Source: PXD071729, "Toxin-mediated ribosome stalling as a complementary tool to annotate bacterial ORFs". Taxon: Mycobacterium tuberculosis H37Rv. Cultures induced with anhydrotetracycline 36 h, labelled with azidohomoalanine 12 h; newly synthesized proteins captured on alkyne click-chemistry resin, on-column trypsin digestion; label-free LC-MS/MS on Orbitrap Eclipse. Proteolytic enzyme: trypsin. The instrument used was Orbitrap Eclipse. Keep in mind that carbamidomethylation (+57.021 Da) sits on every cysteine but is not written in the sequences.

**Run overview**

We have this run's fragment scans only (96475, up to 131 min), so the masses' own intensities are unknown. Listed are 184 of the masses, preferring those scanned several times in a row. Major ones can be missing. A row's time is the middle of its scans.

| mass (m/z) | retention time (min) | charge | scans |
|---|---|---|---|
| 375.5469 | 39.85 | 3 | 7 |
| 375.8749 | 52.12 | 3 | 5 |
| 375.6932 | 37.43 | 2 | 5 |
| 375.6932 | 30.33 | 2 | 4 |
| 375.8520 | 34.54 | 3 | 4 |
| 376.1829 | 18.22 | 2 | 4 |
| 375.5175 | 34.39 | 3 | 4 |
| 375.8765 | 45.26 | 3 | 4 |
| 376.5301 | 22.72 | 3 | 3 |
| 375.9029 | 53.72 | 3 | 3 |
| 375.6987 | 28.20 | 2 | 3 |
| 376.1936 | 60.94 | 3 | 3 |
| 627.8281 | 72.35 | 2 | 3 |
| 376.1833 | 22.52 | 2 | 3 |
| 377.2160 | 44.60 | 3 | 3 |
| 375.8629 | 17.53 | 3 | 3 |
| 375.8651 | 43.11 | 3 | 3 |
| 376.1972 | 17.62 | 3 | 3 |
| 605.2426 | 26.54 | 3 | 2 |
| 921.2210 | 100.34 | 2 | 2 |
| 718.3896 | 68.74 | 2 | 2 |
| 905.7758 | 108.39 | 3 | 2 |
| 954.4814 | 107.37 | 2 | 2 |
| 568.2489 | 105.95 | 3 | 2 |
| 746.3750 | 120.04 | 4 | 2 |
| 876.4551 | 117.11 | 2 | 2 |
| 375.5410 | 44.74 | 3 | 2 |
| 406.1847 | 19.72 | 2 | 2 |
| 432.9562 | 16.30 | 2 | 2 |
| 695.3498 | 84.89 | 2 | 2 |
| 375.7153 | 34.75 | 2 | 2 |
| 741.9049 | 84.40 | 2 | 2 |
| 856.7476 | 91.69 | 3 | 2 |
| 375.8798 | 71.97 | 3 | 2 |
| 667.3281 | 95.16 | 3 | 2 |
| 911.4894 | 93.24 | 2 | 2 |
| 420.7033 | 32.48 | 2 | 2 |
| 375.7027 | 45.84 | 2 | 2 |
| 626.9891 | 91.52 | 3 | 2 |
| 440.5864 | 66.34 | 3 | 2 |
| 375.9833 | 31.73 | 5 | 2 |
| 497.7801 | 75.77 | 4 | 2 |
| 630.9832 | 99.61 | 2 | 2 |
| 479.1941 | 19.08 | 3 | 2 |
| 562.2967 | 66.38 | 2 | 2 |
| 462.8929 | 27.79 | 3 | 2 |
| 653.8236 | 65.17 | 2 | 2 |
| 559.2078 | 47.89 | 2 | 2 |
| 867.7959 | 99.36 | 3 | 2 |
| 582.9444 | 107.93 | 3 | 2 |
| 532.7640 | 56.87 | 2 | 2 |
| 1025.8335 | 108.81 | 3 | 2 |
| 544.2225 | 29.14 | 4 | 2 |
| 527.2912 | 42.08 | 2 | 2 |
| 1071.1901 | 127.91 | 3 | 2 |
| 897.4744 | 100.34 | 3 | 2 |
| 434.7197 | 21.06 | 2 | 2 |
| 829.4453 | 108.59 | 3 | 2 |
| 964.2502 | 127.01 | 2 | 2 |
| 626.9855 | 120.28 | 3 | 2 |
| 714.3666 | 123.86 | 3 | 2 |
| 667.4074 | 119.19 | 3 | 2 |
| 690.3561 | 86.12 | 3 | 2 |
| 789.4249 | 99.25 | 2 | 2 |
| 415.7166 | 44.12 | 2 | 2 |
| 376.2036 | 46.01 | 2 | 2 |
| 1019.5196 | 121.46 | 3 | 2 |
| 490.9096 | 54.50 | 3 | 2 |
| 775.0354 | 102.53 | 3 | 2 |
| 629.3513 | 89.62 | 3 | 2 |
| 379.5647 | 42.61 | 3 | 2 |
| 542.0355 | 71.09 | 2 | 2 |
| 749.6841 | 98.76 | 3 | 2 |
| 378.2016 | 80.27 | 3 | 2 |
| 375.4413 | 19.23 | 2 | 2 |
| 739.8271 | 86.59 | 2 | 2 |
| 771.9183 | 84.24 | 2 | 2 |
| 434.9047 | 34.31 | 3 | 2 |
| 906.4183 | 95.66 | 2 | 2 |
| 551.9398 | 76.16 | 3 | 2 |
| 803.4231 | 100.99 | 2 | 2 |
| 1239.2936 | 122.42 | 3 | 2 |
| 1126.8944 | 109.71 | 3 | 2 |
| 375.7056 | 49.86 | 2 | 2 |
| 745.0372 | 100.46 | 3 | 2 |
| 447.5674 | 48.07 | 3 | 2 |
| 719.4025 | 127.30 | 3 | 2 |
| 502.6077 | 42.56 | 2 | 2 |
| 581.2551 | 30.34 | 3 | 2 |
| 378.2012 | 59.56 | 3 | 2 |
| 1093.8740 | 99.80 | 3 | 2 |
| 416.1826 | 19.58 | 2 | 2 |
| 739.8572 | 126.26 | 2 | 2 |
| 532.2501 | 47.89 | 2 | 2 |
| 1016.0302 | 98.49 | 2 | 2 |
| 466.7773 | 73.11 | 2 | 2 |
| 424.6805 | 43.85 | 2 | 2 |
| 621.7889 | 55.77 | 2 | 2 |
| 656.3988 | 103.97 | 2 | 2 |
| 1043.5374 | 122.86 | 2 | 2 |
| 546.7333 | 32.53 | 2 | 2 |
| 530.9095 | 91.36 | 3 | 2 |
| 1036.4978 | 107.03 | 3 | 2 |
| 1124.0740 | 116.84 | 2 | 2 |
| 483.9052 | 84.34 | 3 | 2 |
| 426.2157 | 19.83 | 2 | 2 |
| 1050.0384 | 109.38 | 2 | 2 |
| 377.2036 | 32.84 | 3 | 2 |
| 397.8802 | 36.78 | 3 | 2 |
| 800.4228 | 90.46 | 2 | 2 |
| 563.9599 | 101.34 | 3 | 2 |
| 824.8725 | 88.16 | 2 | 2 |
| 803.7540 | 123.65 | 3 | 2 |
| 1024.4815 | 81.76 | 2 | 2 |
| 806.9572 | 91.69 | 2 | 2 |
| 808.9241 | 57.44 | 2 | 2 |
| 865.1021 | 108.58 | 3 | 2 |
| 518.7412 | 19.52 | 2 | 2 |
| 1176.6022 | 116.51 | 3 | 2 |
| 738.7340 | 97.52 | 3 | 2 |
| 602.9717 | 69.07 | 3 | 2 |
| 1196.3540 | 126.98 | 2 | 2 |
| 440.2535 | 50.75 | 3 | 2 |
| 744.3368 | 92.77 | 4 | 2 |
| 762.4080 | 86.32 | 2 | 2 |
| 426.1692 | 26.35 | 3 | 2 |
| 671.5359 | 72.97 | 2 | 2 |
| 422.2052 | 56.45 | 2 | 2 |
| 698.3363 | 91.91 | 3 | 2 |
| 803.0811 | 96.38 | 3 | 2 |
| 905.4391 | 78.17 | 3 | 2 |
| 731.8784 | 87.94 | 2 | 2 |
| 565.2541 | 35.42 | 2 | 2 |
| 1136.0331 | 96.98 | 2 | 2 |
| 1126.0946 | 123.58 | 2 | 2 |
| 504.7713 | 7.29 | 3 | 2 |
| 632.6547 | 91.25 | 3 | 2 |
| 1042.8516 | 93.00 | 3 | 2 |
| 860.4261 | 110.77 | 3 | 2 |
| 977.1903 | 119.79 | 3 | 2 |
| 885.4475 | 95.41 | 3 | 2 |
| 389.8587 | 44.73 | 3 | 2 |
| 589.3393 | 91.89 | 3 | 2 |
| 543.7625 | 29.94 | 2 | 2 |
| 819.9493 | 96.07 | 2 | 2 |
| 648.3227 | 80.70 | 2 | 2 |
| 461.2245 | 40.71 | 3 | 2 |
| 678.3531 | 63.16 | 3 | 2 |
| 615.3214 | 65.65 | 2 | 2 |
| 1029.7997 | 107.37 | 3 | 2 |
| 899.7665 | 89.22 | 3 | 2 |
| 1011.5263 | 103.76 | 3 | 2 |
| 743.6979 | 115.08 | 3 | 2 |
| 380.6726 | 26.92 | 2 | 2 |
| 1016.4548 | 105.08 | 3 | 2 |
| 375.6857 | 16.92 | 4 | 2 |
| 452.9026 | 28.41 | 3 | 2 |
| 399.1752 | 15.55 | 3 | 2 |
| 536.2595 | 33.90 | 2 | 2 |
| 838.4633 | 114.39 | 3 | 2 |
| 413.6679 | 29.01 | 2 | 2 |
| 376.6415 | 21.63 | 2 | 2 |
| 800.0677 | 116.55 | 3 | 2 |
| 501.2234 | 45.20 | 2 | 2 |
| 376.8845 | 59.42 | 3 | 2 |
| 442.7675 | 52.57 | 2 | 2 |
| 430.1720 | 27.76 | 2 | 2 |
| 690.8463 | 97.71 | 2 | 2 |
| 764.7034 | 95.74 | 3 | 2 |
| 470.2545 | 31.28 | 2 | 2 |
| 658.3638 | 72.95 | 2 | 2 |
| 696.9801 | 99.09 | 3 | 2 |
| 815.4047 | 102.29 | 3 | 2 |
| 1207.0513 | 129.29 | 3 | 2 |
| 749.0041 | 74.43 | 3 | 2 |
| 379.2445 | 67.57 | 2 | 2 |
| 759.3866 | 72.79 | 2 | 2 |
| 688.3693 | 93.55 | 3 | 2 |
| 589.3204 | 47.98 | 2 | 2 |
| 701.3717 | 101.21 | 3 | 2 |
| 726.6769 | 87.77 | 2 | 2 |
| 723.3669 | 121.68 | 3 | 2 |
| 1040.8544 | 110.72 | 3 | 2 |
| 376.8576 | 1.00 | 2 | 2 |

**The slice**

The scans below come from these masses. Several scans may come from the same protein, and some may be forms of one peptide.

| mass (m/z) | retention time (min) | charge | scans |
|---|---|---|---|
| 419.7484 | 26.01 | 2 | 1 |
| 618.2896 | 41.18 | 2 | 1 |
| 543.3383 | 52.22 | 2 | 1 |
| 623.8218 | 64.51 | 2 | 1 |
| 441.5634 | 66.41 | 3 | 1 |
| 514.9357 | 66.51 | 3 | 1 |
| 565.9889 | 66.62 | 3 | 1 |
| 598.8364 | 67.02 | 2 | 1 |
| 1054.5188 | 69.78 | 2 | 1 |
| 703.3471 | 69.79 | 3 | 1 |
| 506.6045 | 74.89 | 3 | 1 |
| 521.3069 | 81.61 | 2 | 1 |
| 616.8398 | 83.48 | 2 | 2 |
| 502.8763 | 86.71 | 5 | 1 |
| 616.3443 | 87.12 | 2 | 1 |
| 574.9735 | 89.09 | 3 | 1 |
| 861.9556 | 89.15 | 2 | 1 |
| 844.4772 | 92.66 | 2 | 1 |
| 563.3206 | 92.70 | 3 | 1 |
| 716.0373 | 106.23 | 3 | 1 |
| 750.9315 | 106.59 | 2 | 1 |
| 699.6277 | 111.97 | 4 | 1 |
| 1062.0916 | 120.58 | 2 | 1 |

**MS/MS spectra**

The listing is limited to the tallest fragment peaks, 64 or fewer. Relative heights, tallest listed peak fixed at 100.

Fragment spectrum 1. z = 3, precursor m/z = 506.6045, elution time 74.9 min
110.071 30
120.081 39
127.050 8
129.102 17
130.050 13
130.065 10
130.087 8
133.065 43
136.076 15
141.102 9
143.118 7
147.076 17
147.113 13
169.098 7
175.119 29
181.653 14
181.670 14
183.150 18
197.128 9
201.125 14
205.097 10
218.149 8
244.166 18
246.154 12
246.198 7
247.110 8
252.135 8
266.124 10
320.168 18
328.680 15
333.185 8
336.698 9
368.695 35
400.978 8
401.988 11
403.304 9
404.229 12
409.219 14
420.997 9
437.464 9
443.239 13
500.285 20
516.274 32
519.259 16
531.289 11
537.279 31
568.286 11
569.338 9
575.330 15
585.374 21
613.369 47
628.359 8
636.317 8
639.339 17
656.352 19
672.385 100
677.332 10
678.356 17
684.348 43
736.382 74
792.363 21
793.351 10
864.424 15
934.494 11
Best hit: IRETLIDGTDWAK (fairly high)
Assigned peaks: 129.10 = y1-H2O; 130.09 = y1-NH3; 147.11 = y1; 201.13 = y2-NH3; 218.15 = y2; 404.23 = y3; 500.29 = b4; 519.26 = y4; 585.37 = a5; 613.37 = b5; 677.33 = y6; 792.36 = y7
Another precursor seems to contribute: VTHAQFVPAM[Oxidation]FVR, 3+, precursor 506.94. Ions: 175.12 = y1; 409.22 = b4; 537.28 = b5; 684.35 = b6; 736.38 = y6

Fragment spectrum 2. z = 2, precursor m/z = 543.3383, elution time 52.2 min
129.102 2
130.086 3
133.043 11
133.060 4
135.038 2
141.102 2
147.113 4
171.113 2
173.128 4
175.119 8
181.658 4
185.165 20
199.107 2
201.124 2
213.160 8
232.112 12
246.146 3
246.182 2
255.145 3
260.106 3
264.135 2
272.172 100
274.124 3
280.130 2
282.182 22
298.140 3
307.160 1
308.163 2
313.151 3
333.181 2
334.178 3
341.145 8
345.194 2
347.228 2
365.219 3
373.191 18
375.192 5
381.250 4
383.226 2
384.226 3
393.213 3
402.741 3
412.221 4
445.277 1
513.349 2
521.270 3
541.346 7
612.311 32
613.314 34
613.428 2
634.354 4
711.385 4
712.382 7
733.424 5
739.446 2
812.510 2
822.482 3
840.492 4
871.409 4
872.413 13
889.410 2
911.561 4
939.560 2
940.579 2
Best hit: RLASLPTTVK (fairly high)
Assigned peaks: 129.10 = y1-H2O; 130.09 = y1-NH3; 147.11 = y1; 246.18 = y2; 347.23 = y3; 513.35 = a5; 541.35 = b5; 739.45 = b7; 822.48 = b8-H2O; 840.49 = b8; 911.56 = y9-H2O; 939.56 = b9

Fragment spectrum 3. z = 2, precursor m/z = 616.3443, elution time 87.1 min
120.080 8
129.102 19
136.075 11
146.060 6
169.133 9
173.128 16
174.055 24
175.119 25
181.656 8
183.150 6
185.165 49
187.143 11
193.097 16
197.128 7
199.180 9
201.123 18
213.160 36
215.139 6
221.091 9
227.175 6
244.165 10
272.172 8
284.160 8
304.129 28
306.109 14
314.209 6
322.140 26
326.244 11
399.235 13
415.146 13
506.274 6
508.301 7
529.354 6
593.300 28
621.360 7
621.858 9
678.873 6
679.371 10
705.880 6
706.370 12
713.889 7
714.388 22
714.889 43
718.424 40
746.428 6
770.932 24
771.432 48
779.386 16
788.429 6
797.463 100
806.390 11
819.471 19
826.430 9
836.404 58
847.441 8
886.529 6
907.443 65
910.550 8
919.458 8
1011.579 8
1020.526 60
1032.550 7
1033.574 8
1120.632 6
Best hit: GYTLPNGLQLR (high)
Assigned peaks: 136.08 = imm. Y; 175.12 = y1; 193.10 = a2; 221.09 = b2; 304.13 = b3-H2O; 322.14 = b3; 399.24 = y7++; 529.35 = y4; 797.46 = y7; 910.55 = y8; 1011.58 = y9

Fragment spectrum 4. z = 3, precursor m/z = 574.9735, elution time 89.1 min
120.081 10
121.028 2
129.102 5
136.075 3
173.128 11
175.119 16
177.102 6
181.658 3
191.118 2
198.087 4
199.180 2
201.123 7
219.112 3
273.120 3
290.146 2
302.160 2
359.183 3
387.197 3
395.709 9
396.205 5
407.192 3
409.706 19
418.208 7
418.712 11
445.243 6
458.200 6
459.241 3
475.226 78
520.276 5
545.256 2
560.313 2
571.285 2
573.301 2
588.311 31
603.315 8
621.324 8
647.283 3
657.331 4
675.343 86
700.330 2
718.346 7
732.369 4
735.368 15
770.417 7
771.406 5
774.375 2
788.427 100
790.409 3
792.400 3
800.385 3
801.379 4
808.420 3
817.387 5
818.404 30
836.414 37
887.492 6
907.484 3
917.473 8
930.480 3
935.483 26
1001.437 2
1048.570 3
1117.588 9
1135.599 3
Best hit: KYDLTNTVLSLGQDR (high)
Assigned peaks: 136.08 = imm. Y; 173.13 = int(TV-CO); 175.12 = y1; 201.12 = int(TV); 273.12 = y2-NH3; 290.15 = y2; 302.16 = b5-H2O++; 359.18 = b6-H2O++; 407.19 = b3; 409.71 = b7-H2O++; 418.21 = y3; 418.71 = b7++; 458.20 = y4-NH3; 459.24 = b8-H2O++; 475.23 = y4; 520.28 = b4; 571.29 = y5-NH3; 588.31 = y5; 603.32 = b5-H2O; 621.32 = b5; 657.33 = y6-H2O; 675.34 = y6; 718.35 = b6-NH3; 735.37 = b6; 770.42 = y7-H2O; 771.41 = y7-NH3; 788.43 = y7; 808.42 = a7; 818.40 = b7-H2O; 836.41 = b7; 887.49 = y8; 907.48 = a8; 917.47 = b8-H2O; 935.48 = b8; 1048.57 = b9; 1117.59 = b10-H2O; 1135.60 = b10

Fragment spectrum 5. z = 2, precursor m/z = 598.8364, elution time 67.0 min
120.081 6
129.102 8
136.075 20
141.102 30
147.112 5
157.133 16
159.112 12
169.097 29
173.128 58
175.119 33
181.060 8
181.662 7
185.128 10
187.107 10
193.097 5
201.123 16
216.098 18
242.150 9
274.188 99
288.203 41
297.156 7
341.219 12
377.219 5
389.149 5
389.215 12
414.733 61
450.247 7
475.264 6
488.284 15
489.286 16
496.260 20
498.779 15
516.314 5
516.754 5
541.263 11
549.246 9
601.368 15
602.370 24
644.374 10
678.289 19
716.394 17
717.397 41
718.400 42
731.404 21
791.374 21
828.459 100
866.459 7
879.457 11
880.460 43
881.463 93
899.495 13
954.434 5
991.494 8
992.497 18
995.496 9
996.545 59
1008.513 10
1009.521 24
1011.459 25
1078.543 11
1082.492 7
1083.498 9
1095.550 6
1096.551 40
Best hit: TVPAPSQLDLR (high)
Assigned peaks: 173.13 = a2; 175.12 = y1; 201.12 = b2; 288.20 = y2; 414.73 = y7++; 450.25 = y8++; 498.78 = y9++; 516.31 = y4; 541.26 = int(PSQLD); 644.37 = y5; 731.40 = y6; 828.46 = y7; 899.50 = y8; 996.55 = y9
Another precursor seems to contribute: LAGYLEQMDR, 2+, precursor 598.29. Ions: 185.13 = b2; 242.15 = b3; 549.25 = y4; 678.29 = y5; 791.37 = y6; 954.43 = y7; 1011.46 = y8; 1082.49 = y9

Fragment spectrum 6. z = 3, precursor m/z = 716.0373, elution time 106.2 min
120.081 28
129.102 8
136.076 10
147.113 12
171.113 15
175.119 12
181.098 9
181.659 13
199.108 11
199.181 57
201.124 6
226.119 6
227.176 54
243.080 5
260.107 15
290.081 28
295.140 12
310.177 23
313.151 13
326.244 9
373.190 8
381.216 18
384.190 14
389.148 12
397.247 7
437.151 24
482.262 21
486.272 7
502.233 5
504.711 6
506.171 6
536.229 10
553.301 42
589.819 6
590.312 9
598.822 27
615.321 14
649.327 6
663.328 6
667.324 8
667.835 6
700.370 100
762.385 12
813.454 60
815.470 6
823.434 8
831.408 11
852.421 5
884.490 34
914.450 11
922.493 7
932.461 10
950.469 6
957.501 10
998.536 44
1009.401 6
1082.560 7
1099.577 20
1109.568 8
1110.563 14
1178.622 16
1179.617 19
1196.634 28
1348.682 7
Best hit: LLVCEFSTPTNALFATAYK (high)
Assigned peaks: 120.08 = imm. F; 129.10 = y1-H2O; 136.08 = imm. Y; 147.11 = y1; 171.11 = int(TP-CO); 181.10 = int(TP-H2O); 199.11 = int(TP); 199.18 = a2; 227.18 = b2; 260.11 = int(VC); 290.08 = int(CE); 295.14 = int(PTN-H2O); 310.18 = y2; 313.15 = int(PTN); 326.24 = b3; 373.19 = int(LVC); 381.22 = y3; 384.19 = int(PTNA); 389.15 = int(VCE); 437.15 = int(CEF); 482.26 = y4; 486.27 = b4; 502.23 = int(LVCE); 553.30 = y5; 589.82 = y11-H2O++; 590.31 = y11-NH3++; 598.82 = y11++; 615.32 = b5; 700.37 = y6; 762.39 = b6; 813.45 = y7; 831.41 = b7-H2O; 884.49 = y8; 932.46 = b8-H2O; 950.47 = b8; 998.54 = y9; 1082.56 = y10-NH3; 1099.58 = y10; 1178.62 = y11-H2O; 1179.62 = y11-NH3; 1196.63 = y11

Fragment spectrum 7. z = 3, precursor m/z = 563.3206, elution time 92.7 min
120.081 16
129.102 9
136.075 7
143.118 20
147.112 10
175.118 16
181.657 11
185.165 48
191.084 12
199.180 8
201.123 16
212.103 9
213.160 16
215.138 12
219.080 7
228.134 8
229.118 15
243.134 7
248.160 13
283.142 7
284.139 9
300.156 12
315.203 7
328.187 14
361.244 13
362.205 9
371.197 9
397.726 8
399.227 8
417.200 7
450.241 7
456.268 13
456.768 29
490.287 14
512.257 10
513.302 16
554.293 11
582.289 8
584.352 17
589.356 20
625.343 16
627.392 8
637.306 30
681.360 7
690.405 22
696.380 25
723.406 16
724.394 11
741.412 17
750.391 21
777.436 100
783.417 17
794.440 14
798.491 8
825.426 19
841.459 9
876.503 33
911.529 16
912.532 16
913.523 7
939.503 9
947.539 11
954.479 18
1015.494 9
Best hit: VLDLAAGTAVSTVELTK (high)
Assigned peaks: 129.10 = y1-H2O; 147.11 = y1; 185.17 = a2; 213.16 = b2; 248.16 = y2; 300.16 = int(DLA); 328.19 = b3; 361.24 = y3; 417.20 = int(STVE); 490.29 = y4; 589.36 = y5; 690.41 = y6; 723.41 = b8-H2O; 741.41 = b8; 777.44 = y7; 794.44 = b9-H2O; 876.50 = y8; 947.54 = y9

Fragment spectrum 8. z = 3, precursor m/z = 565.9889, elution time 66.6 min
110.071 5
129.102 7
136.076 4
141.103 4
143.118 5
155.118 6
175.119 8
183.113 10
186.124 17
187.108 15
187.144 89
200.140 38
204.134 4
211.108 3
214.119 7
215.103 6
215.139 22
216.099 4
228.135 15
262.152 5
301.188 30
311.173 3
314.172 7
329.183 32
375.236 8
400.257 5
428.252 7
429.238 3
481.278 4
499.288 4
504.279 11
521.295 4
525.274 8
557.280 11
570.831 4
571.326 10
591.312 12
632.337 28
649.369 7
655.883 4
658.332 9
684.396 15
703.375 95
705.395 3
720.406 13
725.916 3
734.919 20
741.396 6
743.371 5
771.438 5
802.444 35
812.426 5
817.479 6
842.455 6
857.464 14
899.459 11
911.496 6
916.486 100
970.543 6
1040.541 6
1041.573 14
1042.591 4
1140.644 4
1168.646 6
Best hit: NLTGGIVALHAGYKPGK (high)
Assigned peaks: 110.07 = imm. H; 129.10 = y1-H2O; 136.08 = imm. Y; 186.12 = y2-H2O; 187.11 = y2-NH3; 200.14 = a2; 204.13 = y2; 211.11 = b2-NH3; 216.10 = int(TGG); 228.14 = b2; 301.19 = y3; 311.17 = b3-H2O; 329.18 = b3; 429.24 = y8++; 521.30 = y10++; 570.83 = y11++; 632.34 = y6-NH3; 649.37 = y6; 655.88 = y13++; 684.40 = y14++; 703.38 = y7-NH3; 720.41 = y7; 725.92 = y15-H2O++; 734.92 = y15++; 857.46 = y8; 970.54 = y9
Another precursor seems to contribute: TLNVAQELSR, 2+, precursor 565.81. Ions: 175.12 = y1; 215.14 = b2; 262.15 = y2; 375.24 = y3; 428.25 = b4; 499.29 = b5; 504.28 = y4; 802.44 = y7; 916.49 = y8

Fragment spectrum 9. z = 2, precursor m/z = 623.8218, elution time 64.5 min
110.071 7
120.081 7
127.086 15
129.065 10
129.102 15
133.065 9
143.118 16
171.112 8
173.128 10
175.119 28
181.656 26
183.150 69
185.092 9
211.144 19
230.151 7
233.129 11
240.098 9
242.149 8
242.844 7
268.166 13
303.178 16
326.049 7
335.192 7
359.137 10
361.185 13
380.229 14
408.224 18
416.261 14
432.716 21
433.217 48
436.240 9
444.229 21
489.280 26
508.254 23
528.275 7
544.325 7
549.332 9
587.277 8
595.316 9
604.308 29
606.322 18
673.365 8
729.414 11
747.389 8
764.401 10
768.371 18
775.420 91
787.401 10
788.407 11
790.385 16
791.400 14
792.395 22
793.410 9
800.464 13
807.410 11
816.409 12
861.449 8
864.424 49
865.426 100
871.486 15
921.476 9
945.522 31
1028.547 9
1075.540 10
Best hit: GPM[Oxidation]GLPELTSTK (high)
Assigned peaks: 127.09 = a2; 129.10 = y1-H2O; 230.15 = y2-H2O; 335.19 = y3; 359.14 = b4; 408.22 = b5-CH4SO; 436.24 = y4; 549.33 = y5; 595.32 = y11++; 775.42 = y7; 871.49 = y8-NH3; 945.52 = y9; 1075.54 = y10-NH3

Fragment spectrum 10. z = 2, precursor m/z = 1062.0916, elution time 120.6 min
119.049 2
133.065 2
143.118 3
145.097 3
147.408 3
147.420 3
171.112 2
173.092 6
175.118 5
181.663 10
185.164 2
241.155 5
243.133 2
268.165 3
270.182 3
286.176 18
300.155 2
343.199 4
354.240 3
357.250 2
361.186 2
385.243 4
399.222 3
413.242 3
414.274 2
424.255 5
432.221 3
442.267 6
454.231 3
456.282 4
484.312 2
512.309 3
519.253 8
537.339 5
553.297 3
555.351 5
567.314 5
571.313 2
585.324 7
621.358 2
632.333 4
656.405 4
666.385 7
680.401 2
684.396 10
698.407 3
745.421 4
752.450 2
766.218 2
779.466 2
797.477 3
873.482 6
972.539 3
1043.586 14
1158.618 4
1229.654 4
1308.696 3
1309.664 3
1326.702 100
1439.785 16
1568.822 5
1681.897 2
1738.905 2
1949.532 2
Best hit: TALVGLELPADAVQLLSAADR (high)
Assigned peaks: 143.12 = int(GL-CO); 145.10 = a2; 171.11 = int(GL); 173.09 = b2; 175.12 = y1; 243.13 = int(LE); 268.17 = b3-H2O; 270.18 = int(LVG); 286.18 = b3; 300.16 = int(GLE); 343.20 = int(LSAA); 357.25 = a4; 361.19 = y3; 385.24 = b4; 399.22 = int(VGLE); 413.24 = int(GLEL); 414.27 = a5; 424.26 = b5-H2O; 432.22 = y4; 442.27 = b5; 454.23 = int(PADAV); 519.25 = y5; 537.34 = b6-H2O; 555.35 = b6; 632.33 = y6; 666.39 = b7-H2O; 684.40 = b7; 745.42 = y7; 779.47 = b8-H2O; 797.48 = b8; 873.48 = y8; 972.54 = y9; 1043.59 = y10; 1158.62 = y11; 1229.65 = y12; 1308.70 = y13-H2O; 1309.66 = y13-NH3; 1326.70 = y13; 1439.79 = y14; 1568.82 = y15; 1681.90 = y16; 1738.91 = y17

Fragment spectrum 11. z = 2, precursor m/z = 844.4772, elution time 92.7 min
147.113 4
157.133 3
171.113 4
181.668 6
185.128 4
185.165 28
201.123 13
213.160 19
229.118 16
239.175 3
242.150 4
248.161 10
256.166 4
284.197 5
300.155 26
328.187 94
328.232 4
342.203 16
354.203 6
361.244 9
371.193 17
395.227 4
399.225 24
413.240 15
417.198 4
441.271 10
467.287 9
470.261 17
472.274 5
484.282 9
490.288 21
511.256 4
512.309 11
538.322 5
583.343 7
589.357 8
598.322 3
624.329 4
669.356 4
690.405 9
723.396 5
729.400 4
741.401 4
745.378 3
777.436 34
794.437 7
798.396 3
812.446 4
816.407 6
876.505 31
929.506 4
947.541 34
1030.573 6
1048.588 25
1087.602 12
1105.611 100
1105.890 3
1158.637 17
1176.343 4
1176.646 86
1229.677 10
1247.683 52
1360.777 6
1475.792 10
Same neutral mass as scan 7, in a different charge state and at about the same time. Recurring here: that scan's y2, y3, y4, y5, y6, y7, y8 and y9.
Best hit: VLDLAAGTAVSTVELTK (high)
Assigned peaks: 147.11 = y1; 157.13 = int(LA-CO); 171.11 = int(AV); 185.13 = int(LA); 185.17 = a2; 201.12 = int(TV); 213.16 = b2; 229.12 = int(LD); 248.16 = y2; 256.17 = int(LAA); 300.16 = int(DLA); 328.19 = b3; 342.20 = int(LDL); 361.24 = y3; 371.19 = int(DLAA); 413.24 = int(LDLA); 417.20 = int(STVE); 441.27 = b4; 472.27 = y4-H2O; 490.29 = y4; 512.31 = b5; 583.34 = b6; 589.36 = y5; 690.41 = y6; 729.40 = y15-H2O++; 777.44 = y7; 794.44 = b9-H2O; 812.45 = b9; 876.51 = y8; 947.54 = y9; 1030.57 = y10-H2O; 1048.59 = y10; 1087.60 = y11-H2O; 1105.61 = y11; 1158.64 = y12-H2O; 1176.65 = y12; 1229.68 = y13-H2O; 1247.68 = y13; 1360.78 = y14; 1475.79 = y15

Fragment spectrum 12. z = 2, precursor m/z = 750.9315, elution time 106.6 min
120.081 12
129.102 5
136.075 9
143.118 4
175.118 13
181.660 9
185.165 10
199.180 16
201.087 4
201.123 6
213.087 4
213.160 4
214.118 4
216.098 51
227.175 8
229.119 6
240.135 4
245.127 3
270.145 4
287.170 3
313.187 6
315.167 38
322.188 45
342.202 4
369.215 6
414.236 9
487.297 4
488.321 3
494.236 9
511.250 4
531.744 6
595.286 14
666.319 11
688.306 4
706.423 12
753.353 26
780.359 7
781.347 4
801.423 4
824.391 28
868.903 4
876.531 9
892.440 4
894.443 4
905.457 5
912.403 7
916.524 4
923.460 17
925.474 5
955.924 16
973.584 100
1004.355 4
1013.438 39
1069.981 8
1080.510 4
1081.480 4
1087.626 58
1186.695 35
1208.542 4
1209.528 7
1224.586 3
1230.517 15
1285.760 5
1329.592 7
Best hit: TNVVNPGIFALISR (high)
Assigned peaks: 120.08 = imm. F; 175.12 = y1; 199.18 = int(LI-CO); 201.12 = int(IS); 214.12 = int(NV); 216.10 = b2; 227.18 = int(LI); 245.13 = y2-NH3; 287.17 = a3; 313.19 = int(NVV); 315.17 = b3; 414.24 = b4; 487.30 = y9++; 488.32 = y4; 511.25 = b5-NH3; 706.42 = y6; 876.53 = y8; 925.47 = b9-NH3; 973.58 = y9; 1087.63 = y10; 1186.70 = y11; 1285.76 = y12

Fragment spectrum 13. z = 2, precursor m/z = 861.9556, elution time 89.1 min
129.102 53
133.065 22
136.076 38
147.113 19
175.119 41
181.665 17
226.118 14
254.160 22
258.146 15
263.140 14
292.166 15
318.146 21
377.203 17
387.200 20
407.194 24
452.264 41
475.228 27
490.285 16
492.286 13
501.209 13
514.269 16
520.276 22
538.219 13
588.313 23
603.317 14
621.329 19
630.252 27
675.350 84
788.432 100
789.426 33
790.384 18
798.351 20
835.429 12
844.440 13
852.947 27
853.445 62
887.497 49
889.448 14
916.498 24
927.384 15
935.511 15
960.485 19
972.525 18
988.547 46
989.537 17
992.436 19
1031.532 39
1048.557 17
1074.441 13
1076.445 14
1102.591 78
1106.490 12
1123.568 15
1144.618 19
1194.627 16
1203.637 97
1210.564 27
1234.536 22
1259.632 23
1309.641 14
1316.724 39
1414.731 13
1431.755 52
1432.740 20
The same neutral mass as scan 4, in a different charge state and at about the same time. Recurring here: scan 4's b5, b9, y1, y4, y5, y6, y7 and y8.
Best hit: KYDLTNTVLSLGQDR (high)
Assigned peaks: 136.08 = imm. Y; 175.12 = y1; 258.15 = int(SLG); 292.17 = b2; 407.19 = b3; 475.23 = y4; 492.29 = a4; 520.28 = b4; 588.31 = y5; 603.32 = b5-H2O; 621.33 = b5; 675.35 = y6; 788.43 = y7; 852.95 = precursor-H2O++; 853.45 = precursor-NH3++; 887.50 = y8; 988.55 = y9; 1031.53 = b9-NH3; 1048.56 = b9; 1102.59 = y10; 1203.64 = y11; 1316.72 = y12; 1414.73 = y13-NH3; 1431.76 = y13
Another precursor seems to contribute: RNDDEPAEM[Oxidation]LSIADVEIDVPAHK, 3+, precursor 860.75. Ions: 147.11 = y1; 452.26 = y4; 501.21 = b4; 630.25 = b5; 927.38 = b8

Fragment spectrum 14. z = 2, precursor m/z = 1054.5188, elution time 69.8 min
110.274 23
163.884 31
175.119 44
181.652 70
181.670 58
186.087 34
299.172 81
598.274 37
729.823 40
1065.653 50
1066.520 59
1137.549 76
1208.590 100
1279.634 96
Best hit: LANLCQQAAATEYVSGPSAR isolated at M+1 (fairly high)
Assigned peaks: 175.12 = y1; 186.09 = int(AN); 299.17 = b3; 1066.52 = y10; 1137.55 = y11; 1208.59 = y12; 1279.63 = y13

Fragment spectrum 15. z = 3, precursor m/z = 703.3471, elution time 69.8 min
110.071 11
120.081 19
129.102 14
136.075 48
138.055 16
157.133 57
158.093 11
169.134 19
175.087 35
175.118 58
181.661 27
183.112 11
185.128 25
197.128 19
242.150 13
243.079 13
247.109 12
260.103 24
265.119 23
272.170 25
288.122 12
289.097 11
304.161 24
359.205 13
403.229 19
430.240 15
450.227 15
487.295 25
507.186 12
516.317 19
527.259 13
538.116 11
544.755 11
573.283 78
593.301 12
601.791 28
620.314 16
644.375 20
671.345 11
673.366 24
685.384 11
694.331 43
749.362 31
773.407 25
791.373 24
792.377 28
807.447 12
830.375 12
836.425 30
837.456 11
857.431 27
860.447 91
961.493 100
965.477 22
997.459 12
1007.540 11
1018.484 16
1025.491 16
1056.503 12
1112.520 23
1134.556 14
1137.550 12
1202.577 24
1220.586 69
Best hit: LANLCQQAAATEYVSGPSAR isolated at M+1 (fairly high)
Assigned peaks: 136.08 = imm. Y; 157.13 = a2; 158.09 = y1-NH3; 175.12 = y1; 185.13 = b2; 430.24 = y4; 673.37 = y7; 836.43 = y8; 965.48 = y9; 997.46 = y19++; 1137.55 = y11

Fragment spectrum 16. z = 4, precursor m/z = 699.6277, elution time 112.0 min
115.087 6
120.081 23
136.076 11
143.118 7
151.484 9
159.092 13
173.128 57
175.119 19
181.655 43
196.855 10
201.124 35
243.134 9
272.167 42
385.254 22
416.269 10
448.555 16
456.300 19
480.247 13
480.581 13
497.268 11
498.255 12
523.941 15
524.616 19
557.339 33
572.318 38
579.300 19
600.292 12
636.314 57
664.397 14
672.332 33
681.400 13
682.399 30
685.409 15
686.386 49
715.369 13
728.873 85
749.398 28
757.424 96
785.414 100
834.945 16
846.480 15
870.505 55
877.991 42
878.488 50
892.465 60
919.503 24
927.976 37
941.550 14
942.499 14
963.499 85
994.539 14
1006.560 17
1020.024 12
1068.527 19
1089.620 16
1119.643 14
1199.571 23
Best hit: TRRPSVCNAAETLLVDAAIAETALPR (high)
Assigned peaks: 175.12 = y1; 272.17 = y2; 385.25 = y3; 448.56 = b12+++; 456.30 = y4; 523.94 = b14+++; 557.34 = y5; 672.33 = b12++; 686.39 = y6; 728.87 = b13++; 757.42 = y7; 785.41 = b14++; 834.95 = b15++; 870.51 = y8; 892.47 = b16++; 927.98 = b17++; 941.55 = y9; 963.50 = b18++; 1020.02 = b19++

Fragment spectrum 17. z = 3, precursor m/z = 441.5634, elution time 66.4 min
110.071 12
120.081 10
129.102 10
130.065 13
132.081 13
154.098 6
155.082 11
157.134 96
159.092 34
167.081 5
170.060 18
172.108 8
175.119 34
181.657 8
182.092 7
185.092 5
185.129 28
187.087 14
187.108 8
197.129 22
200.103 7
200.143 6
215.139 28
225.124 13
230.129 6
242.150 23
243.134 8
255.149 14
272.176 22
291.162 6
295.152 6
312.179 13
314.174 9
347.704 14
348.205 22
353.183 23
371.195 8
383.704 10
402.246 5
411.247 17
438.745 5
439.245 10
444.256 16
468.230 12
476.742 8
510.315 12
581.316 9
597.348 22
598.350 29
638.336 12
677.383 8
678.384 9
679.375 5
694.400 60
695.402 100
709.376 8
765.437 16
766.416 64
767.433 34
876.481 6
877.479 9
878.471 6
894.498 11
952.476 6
Best hit: WIAWGAGHTRPA (high)
Assigned peaks: 110.07 = imm. H; 159.09 = imm. W; 172.11 = y3++; 187.11 = y2; 272.18 = a2; 291.16 = y5++; 383.70 = y8++; 444.26 = y4; 468.23 = y9-NH3++; 476.74 = y9++; 581.32 = y5; 638.34 = y6; 709.38 = y7; 952.48 = y9
Another precursor seems to contribute: ALELQAPSVVHR, 3+, precursor 440.59. Ions: 175.12 = y1; 185.13 = b2; 312.18 = y2; 314.17 = b3; 411.25 = y3; 510.32 = y4; 597.35 = y5; 694.40 = y6; 765.44 = y7

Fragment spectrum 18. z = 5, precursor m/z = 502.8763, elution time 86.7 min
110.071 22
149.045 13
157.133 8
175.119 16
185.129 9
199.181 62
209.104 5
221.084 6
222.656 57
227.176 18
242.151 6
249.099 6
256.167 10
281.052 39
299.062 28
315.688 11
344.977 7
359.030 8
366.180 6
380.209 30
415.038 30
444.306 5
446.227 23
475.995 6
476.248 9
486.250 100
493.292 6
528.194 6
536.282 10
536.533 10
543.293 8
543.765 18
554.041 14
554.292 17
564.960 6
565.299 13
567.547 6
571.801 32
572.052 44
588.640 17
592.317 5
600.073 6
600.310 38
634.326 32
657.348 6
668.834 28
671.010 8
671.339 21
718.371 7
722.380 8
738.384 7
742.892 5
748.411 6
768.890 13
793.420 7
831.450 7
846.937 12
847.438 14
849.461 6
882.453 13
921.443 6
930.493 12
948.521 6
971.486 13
Best hit: LLAALQHAGVTVHLDPDEADLRR (high)
Assigned peaks: 110.07 = imm. H; 157.13 = int(LA-CO); 175.12 = y1; 185.13 = int(LA); 199.18 = a2; 209.10 = int(HA); 222.66 = y3++; 227.18 = b2; 242.15 = int(LQ); 256.17 = int(LAA); 315.69 = y5++; 366.18 = int(HLD); 380.21 = y6++; 444.31 = y3; 446.23 = y11+++; 486.25 = y8++; 528.19 = int(PDEAD); 543.77 = y9++; 564.96 = y15+++; 565.30 = y15+++ 13C; 588.64 = y16+++; 600.31 = y10++; 634.33 = y17+++; 668.83 = y11++; 718.37 = y12++; 738.38 = y20+++; 768.89 = y13++; 846.94 = y15++; 847.44 = y15++ 13C; 882.45 = y16++; 971.49 = y8

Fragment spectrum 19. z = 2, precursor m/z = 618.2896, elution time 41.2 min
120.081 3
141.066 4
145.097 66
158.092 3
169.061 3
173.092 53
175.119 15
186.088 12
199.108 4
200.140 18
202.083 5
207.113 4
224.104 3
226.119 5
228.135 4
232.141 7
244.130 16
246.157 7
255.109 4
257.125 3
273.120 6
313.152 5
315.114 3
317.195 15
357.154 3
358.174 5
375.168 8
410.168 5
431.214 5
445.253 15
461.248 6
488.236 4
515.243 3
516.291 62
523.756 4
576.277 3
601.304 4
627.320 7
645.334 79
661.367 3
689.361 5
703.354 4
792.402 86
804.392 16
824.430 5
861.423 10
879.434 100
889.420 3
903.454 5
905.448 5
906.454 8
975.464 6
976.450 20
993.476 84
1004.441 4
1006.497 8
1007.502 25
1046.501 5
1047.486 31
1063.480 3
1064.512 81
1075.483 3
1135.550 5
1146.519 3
Best hit: ATCVDLDGTQR (high)
Assigned peaks: 145.10 = a2; 158.09 = y1-NH3; 173.09 = b2; 175.12 = y1; 315.11 = b3-H2O; 461.25 = y4; 576.28 = y5; 689.36 = y6; 804.39 = y7; 903.45 = y8; 1063.48 = y9; 1146.52 = y10-H2O
Another precursor seems to contribute: TAANSFEAQAAR, 2+, precursor 618.80. Ions: 244.13 = b3; 246.16 = y2; 317.20 = y3; 358.17 = b4; 445.25 = y4; 516.29 = y5; 645.33 = y6; 792.40 = y7; 879.43 = y8; 993.48 = y9; 1064.51 = y10; 1135.55 = y11

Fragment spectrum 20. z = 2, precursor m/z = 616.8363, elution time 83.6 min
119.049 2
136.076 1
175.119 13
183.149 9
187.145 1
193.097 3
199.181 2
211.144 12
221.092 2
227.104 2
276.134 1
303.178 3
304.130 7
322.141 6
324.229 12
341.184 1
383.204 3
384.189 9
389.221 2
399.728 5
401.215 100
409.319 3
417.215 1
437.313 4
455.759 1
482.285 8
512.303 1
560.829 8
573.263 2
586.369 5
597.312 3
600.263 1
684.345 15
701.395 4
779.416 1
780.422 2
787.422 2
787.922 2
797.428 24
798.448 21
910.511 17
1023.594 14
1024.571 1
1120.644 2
Against scan 3, this peptide measures about 0.98 Da heavier. The peaks in common include scan 3's b2, b3 and y1. Moved by the same mass, divided by the ion's charge: that scan's y7 to 798.45, y7++ to 399.73.
Best hit: GYTLPN[Deamidated]GLQLR (high)
Assigned peaks: 136.08 = imm. Y; 175.12 = y1; 193.10 = a2; 221.09 = b2; 304.13 = b3-H2O; 322.14 = b3; 399.73 = y7++; 417.22 = b4-H2O; 586.37 = y5; 701.40 = y6; 798.45 = y7

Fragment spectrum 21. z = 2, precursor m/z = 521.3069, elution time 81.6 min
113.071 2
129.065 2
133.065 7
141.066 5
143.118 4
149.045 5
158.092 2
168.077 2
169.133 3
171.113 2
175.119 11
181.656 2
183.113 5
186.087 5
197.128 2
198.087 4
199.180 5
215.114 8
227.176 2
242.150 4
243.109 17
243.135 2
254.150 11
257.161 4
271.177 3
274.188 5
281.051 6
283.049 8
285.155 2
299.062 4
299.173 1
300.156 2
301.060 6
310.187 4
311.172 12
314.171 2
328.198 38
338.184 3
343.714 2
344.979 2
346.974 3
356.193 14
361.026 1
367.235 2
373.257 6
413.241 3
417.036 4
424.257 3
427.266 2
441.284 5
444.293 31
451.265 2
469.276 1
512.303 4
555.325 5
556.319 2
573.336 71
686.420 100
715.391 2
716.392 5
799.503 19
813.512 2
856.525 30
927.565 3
Best hit: GGAGLIEAVVR (high)
Assigned peaks: 129.07 = int(GA); 143.12 = int(GL-CO); 158.09 = a3; 168.08 = b3-H2O; 171.11 = int(GL); 175.12 = y1; 186.09 = b3; 199.18 = int(LI-CO); 215.11 = a4; 227.18 = int(LI); 242.15 = int(AGL); 243.11 = b4; 243.14 = int(IE); 257.16 = y2-NH3; 274.19 = y2; 299.17 = int(GAGL); 300.16 = int(EAV); 314.17 = int(IEA); 328.20 = a5; 338.18 = b5-H2O; 343.71 = y6++; 356.19 = b5; 373.26 = y3; 413.24 = int(GLIE); 427.27 = y4-NH3; 441.28 = a6; 444.29 = y4; 451.27 = b6-H2O; 469.28 = b6; 512.30 = precursor-H2O++; 555.33 = y5-H2O; 573.34 = y5; 686.42 = y6; 799.50 = y7; 856.53 = y8; 927.57 = y9

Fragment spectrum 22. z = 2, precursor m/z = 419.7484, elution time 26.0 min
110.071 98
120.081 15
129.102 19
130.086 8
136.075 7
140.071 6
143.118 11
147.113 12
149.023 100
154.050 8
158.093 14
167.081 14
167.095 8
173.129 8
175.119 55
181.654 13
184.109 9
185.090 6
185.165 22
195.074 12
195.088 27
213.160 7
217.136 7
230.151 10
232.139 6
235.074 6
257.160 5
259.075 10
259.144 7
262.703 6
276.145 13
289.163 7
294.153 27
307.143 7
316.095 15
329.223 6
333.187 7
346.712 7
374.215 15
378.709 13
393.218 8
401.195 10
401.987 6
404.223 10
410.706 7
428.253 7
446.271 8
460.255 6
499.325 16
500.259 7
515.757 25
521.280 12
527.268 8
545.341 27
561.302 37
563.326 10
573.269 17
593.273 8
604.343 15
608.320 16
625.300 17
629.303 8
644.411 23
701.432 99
Best hit: HGVVATVR (high)
Assigned peaks: 110.07 = imm. H; 158.09 = y1-NH3; 167.10 = a2; 175.12 = y1; 195.09 = b2; 257.16 = y2-NH3; 276.15 = b3-H2O; 294.15 = b3; 393.22 = b4; 446.27 = y4; 545.34 = y5; 644.41 = y6; 701.43 = y7

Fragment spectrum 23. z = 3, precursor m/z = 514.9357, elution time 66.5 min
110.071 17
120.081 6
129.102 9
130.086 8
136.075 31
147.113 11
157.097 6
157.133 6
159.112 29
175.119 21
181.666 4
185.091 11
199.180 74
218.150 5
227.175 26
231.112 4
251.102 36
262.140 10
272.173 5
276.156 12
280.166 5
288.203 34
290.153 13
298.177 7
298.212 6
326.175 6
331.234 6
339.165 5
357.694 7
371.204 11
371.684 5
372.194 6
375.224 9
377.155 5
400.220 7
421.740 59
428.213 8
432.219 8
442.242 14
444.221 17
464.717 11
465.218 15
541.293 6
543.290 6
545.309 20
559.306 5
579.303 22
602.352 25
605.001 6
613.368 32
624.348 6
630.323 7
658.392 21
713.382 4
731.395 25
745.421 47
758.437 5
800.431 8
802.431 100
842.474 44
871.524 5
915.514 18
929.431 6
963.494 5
Best hit: DYQQHLANIELAK (fairly high)
Assigned peaks: 110.07 = imm. H; 129.10 = y1-H2O; 130.09 = y1-NH3; 136.08 = imm. Y; 147.11 = y1; 218.15 = y2; 251.10 = a2; 331.23 = y3; 758.44 = y7; 871.52 = y8
Another precursor seems to contribute: LLAEGGLIDK, 2+, precursor 514.80. Ions: 227.18 = b2; 262.14 = y2; 298.21 = b3; 375.22 = y3; 602.35 = y6; 731.40 = y7; 802.43 = y8; 915.51 = y9

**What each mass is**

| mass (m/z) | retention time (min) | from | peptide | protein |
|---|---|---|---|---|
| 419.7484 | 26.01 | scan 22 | HGVVATVR | mltG |
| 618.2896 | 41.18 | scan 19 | ATCVDLDGTQR | mltG |
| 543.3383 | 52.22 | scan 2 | RLASLPTTVK | proA |
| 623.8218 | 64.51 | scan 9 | GPM[Oxidation]GLPELTSTK | proA |
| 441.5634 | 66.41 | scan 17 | WIAWGAGHTRPA | proA |
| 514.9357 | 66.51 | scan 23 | DYQQHLANIELAK | mltG |
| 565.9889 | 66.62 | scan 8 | NLTGGIVALHAGYKPGK | menG |
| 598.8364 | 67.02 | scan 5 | TVPAPSQLDLR | proA |
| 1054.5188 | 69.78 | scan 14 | LANLCQQAAATEYVSGPSAR isolated at M+1 | Rv1507c |
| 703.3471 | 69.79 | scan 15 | LANLCQQAAATEYVSGPSAR isolated at M+1 | Rv1507c |
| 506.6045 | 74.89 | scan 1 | IRETLIDGTDWAK | Rv1507c |
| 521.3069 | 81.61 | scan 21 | GGAGLIEAVVR | proA |
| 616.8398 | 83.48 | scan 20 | GYTLPN[Deamidated]GLQLR | proA |
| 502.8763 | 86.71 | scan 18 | LLAALQHAGVTVHLDPDEADLRR | proA |
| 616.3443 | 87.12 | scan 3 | GYTLPNGLQLR | proA |
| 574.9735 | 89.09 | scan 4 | KYDLTNTVLSLGQDR | menG |
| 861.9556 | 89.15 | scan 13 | KYDLTNTVLSLGQDR | menG |
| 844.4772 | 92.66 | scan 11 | VLDLAAGTAVSTVELTK | menG |
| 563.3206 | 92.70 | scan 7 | VLDLAAGTAVSTVELTK | menG |
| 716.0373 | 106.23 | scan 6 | LLVCEFSTPTNALFATAYK | menG |
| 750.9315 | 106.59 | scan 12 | TNVVNPGIFALISR | mltG |
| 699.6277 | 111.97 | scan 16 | TRRPSVCNAAETLLVDAAIAETALPR | proA |
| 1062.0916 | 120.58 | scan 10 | TALVGLELPADAVQLLSAADR | proA |

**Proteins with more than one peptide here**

- Scans 1, 14 and 15: 2 peptides of Uncharacterized protein Rv1507c (Rv1507c, P9WLW5). These scans cover residues 69-81 and 153-172 of its 231 residues.
- Scans 2, 3, 5, 9, 10, 16, 17, 18, 20 and 21: 9 peptides of Gamma-glutamyl phosphate reductase (proA, P9WHV1). These scans cover residues 2-12, 28-37, 109-119, 174-194, 214-224, 260-308 and 392-415 of its 415 residues.
- Scans 4, 6, 7, 8, 11 and 13: 4 peptides of Demethylmenaquinone methyltransferase (menG, P9WFR3). These scans cover residues 23-37, 55-71, 143-161 and 214-230 of its 234 residues.
- Scans 12, 19, 22 and 23: 4 peptides of Endolytic murein transglycosylase (mltG, I6XEK6). These scans cover residues 104-111, 172-196 and 396-408 of its 417 residues.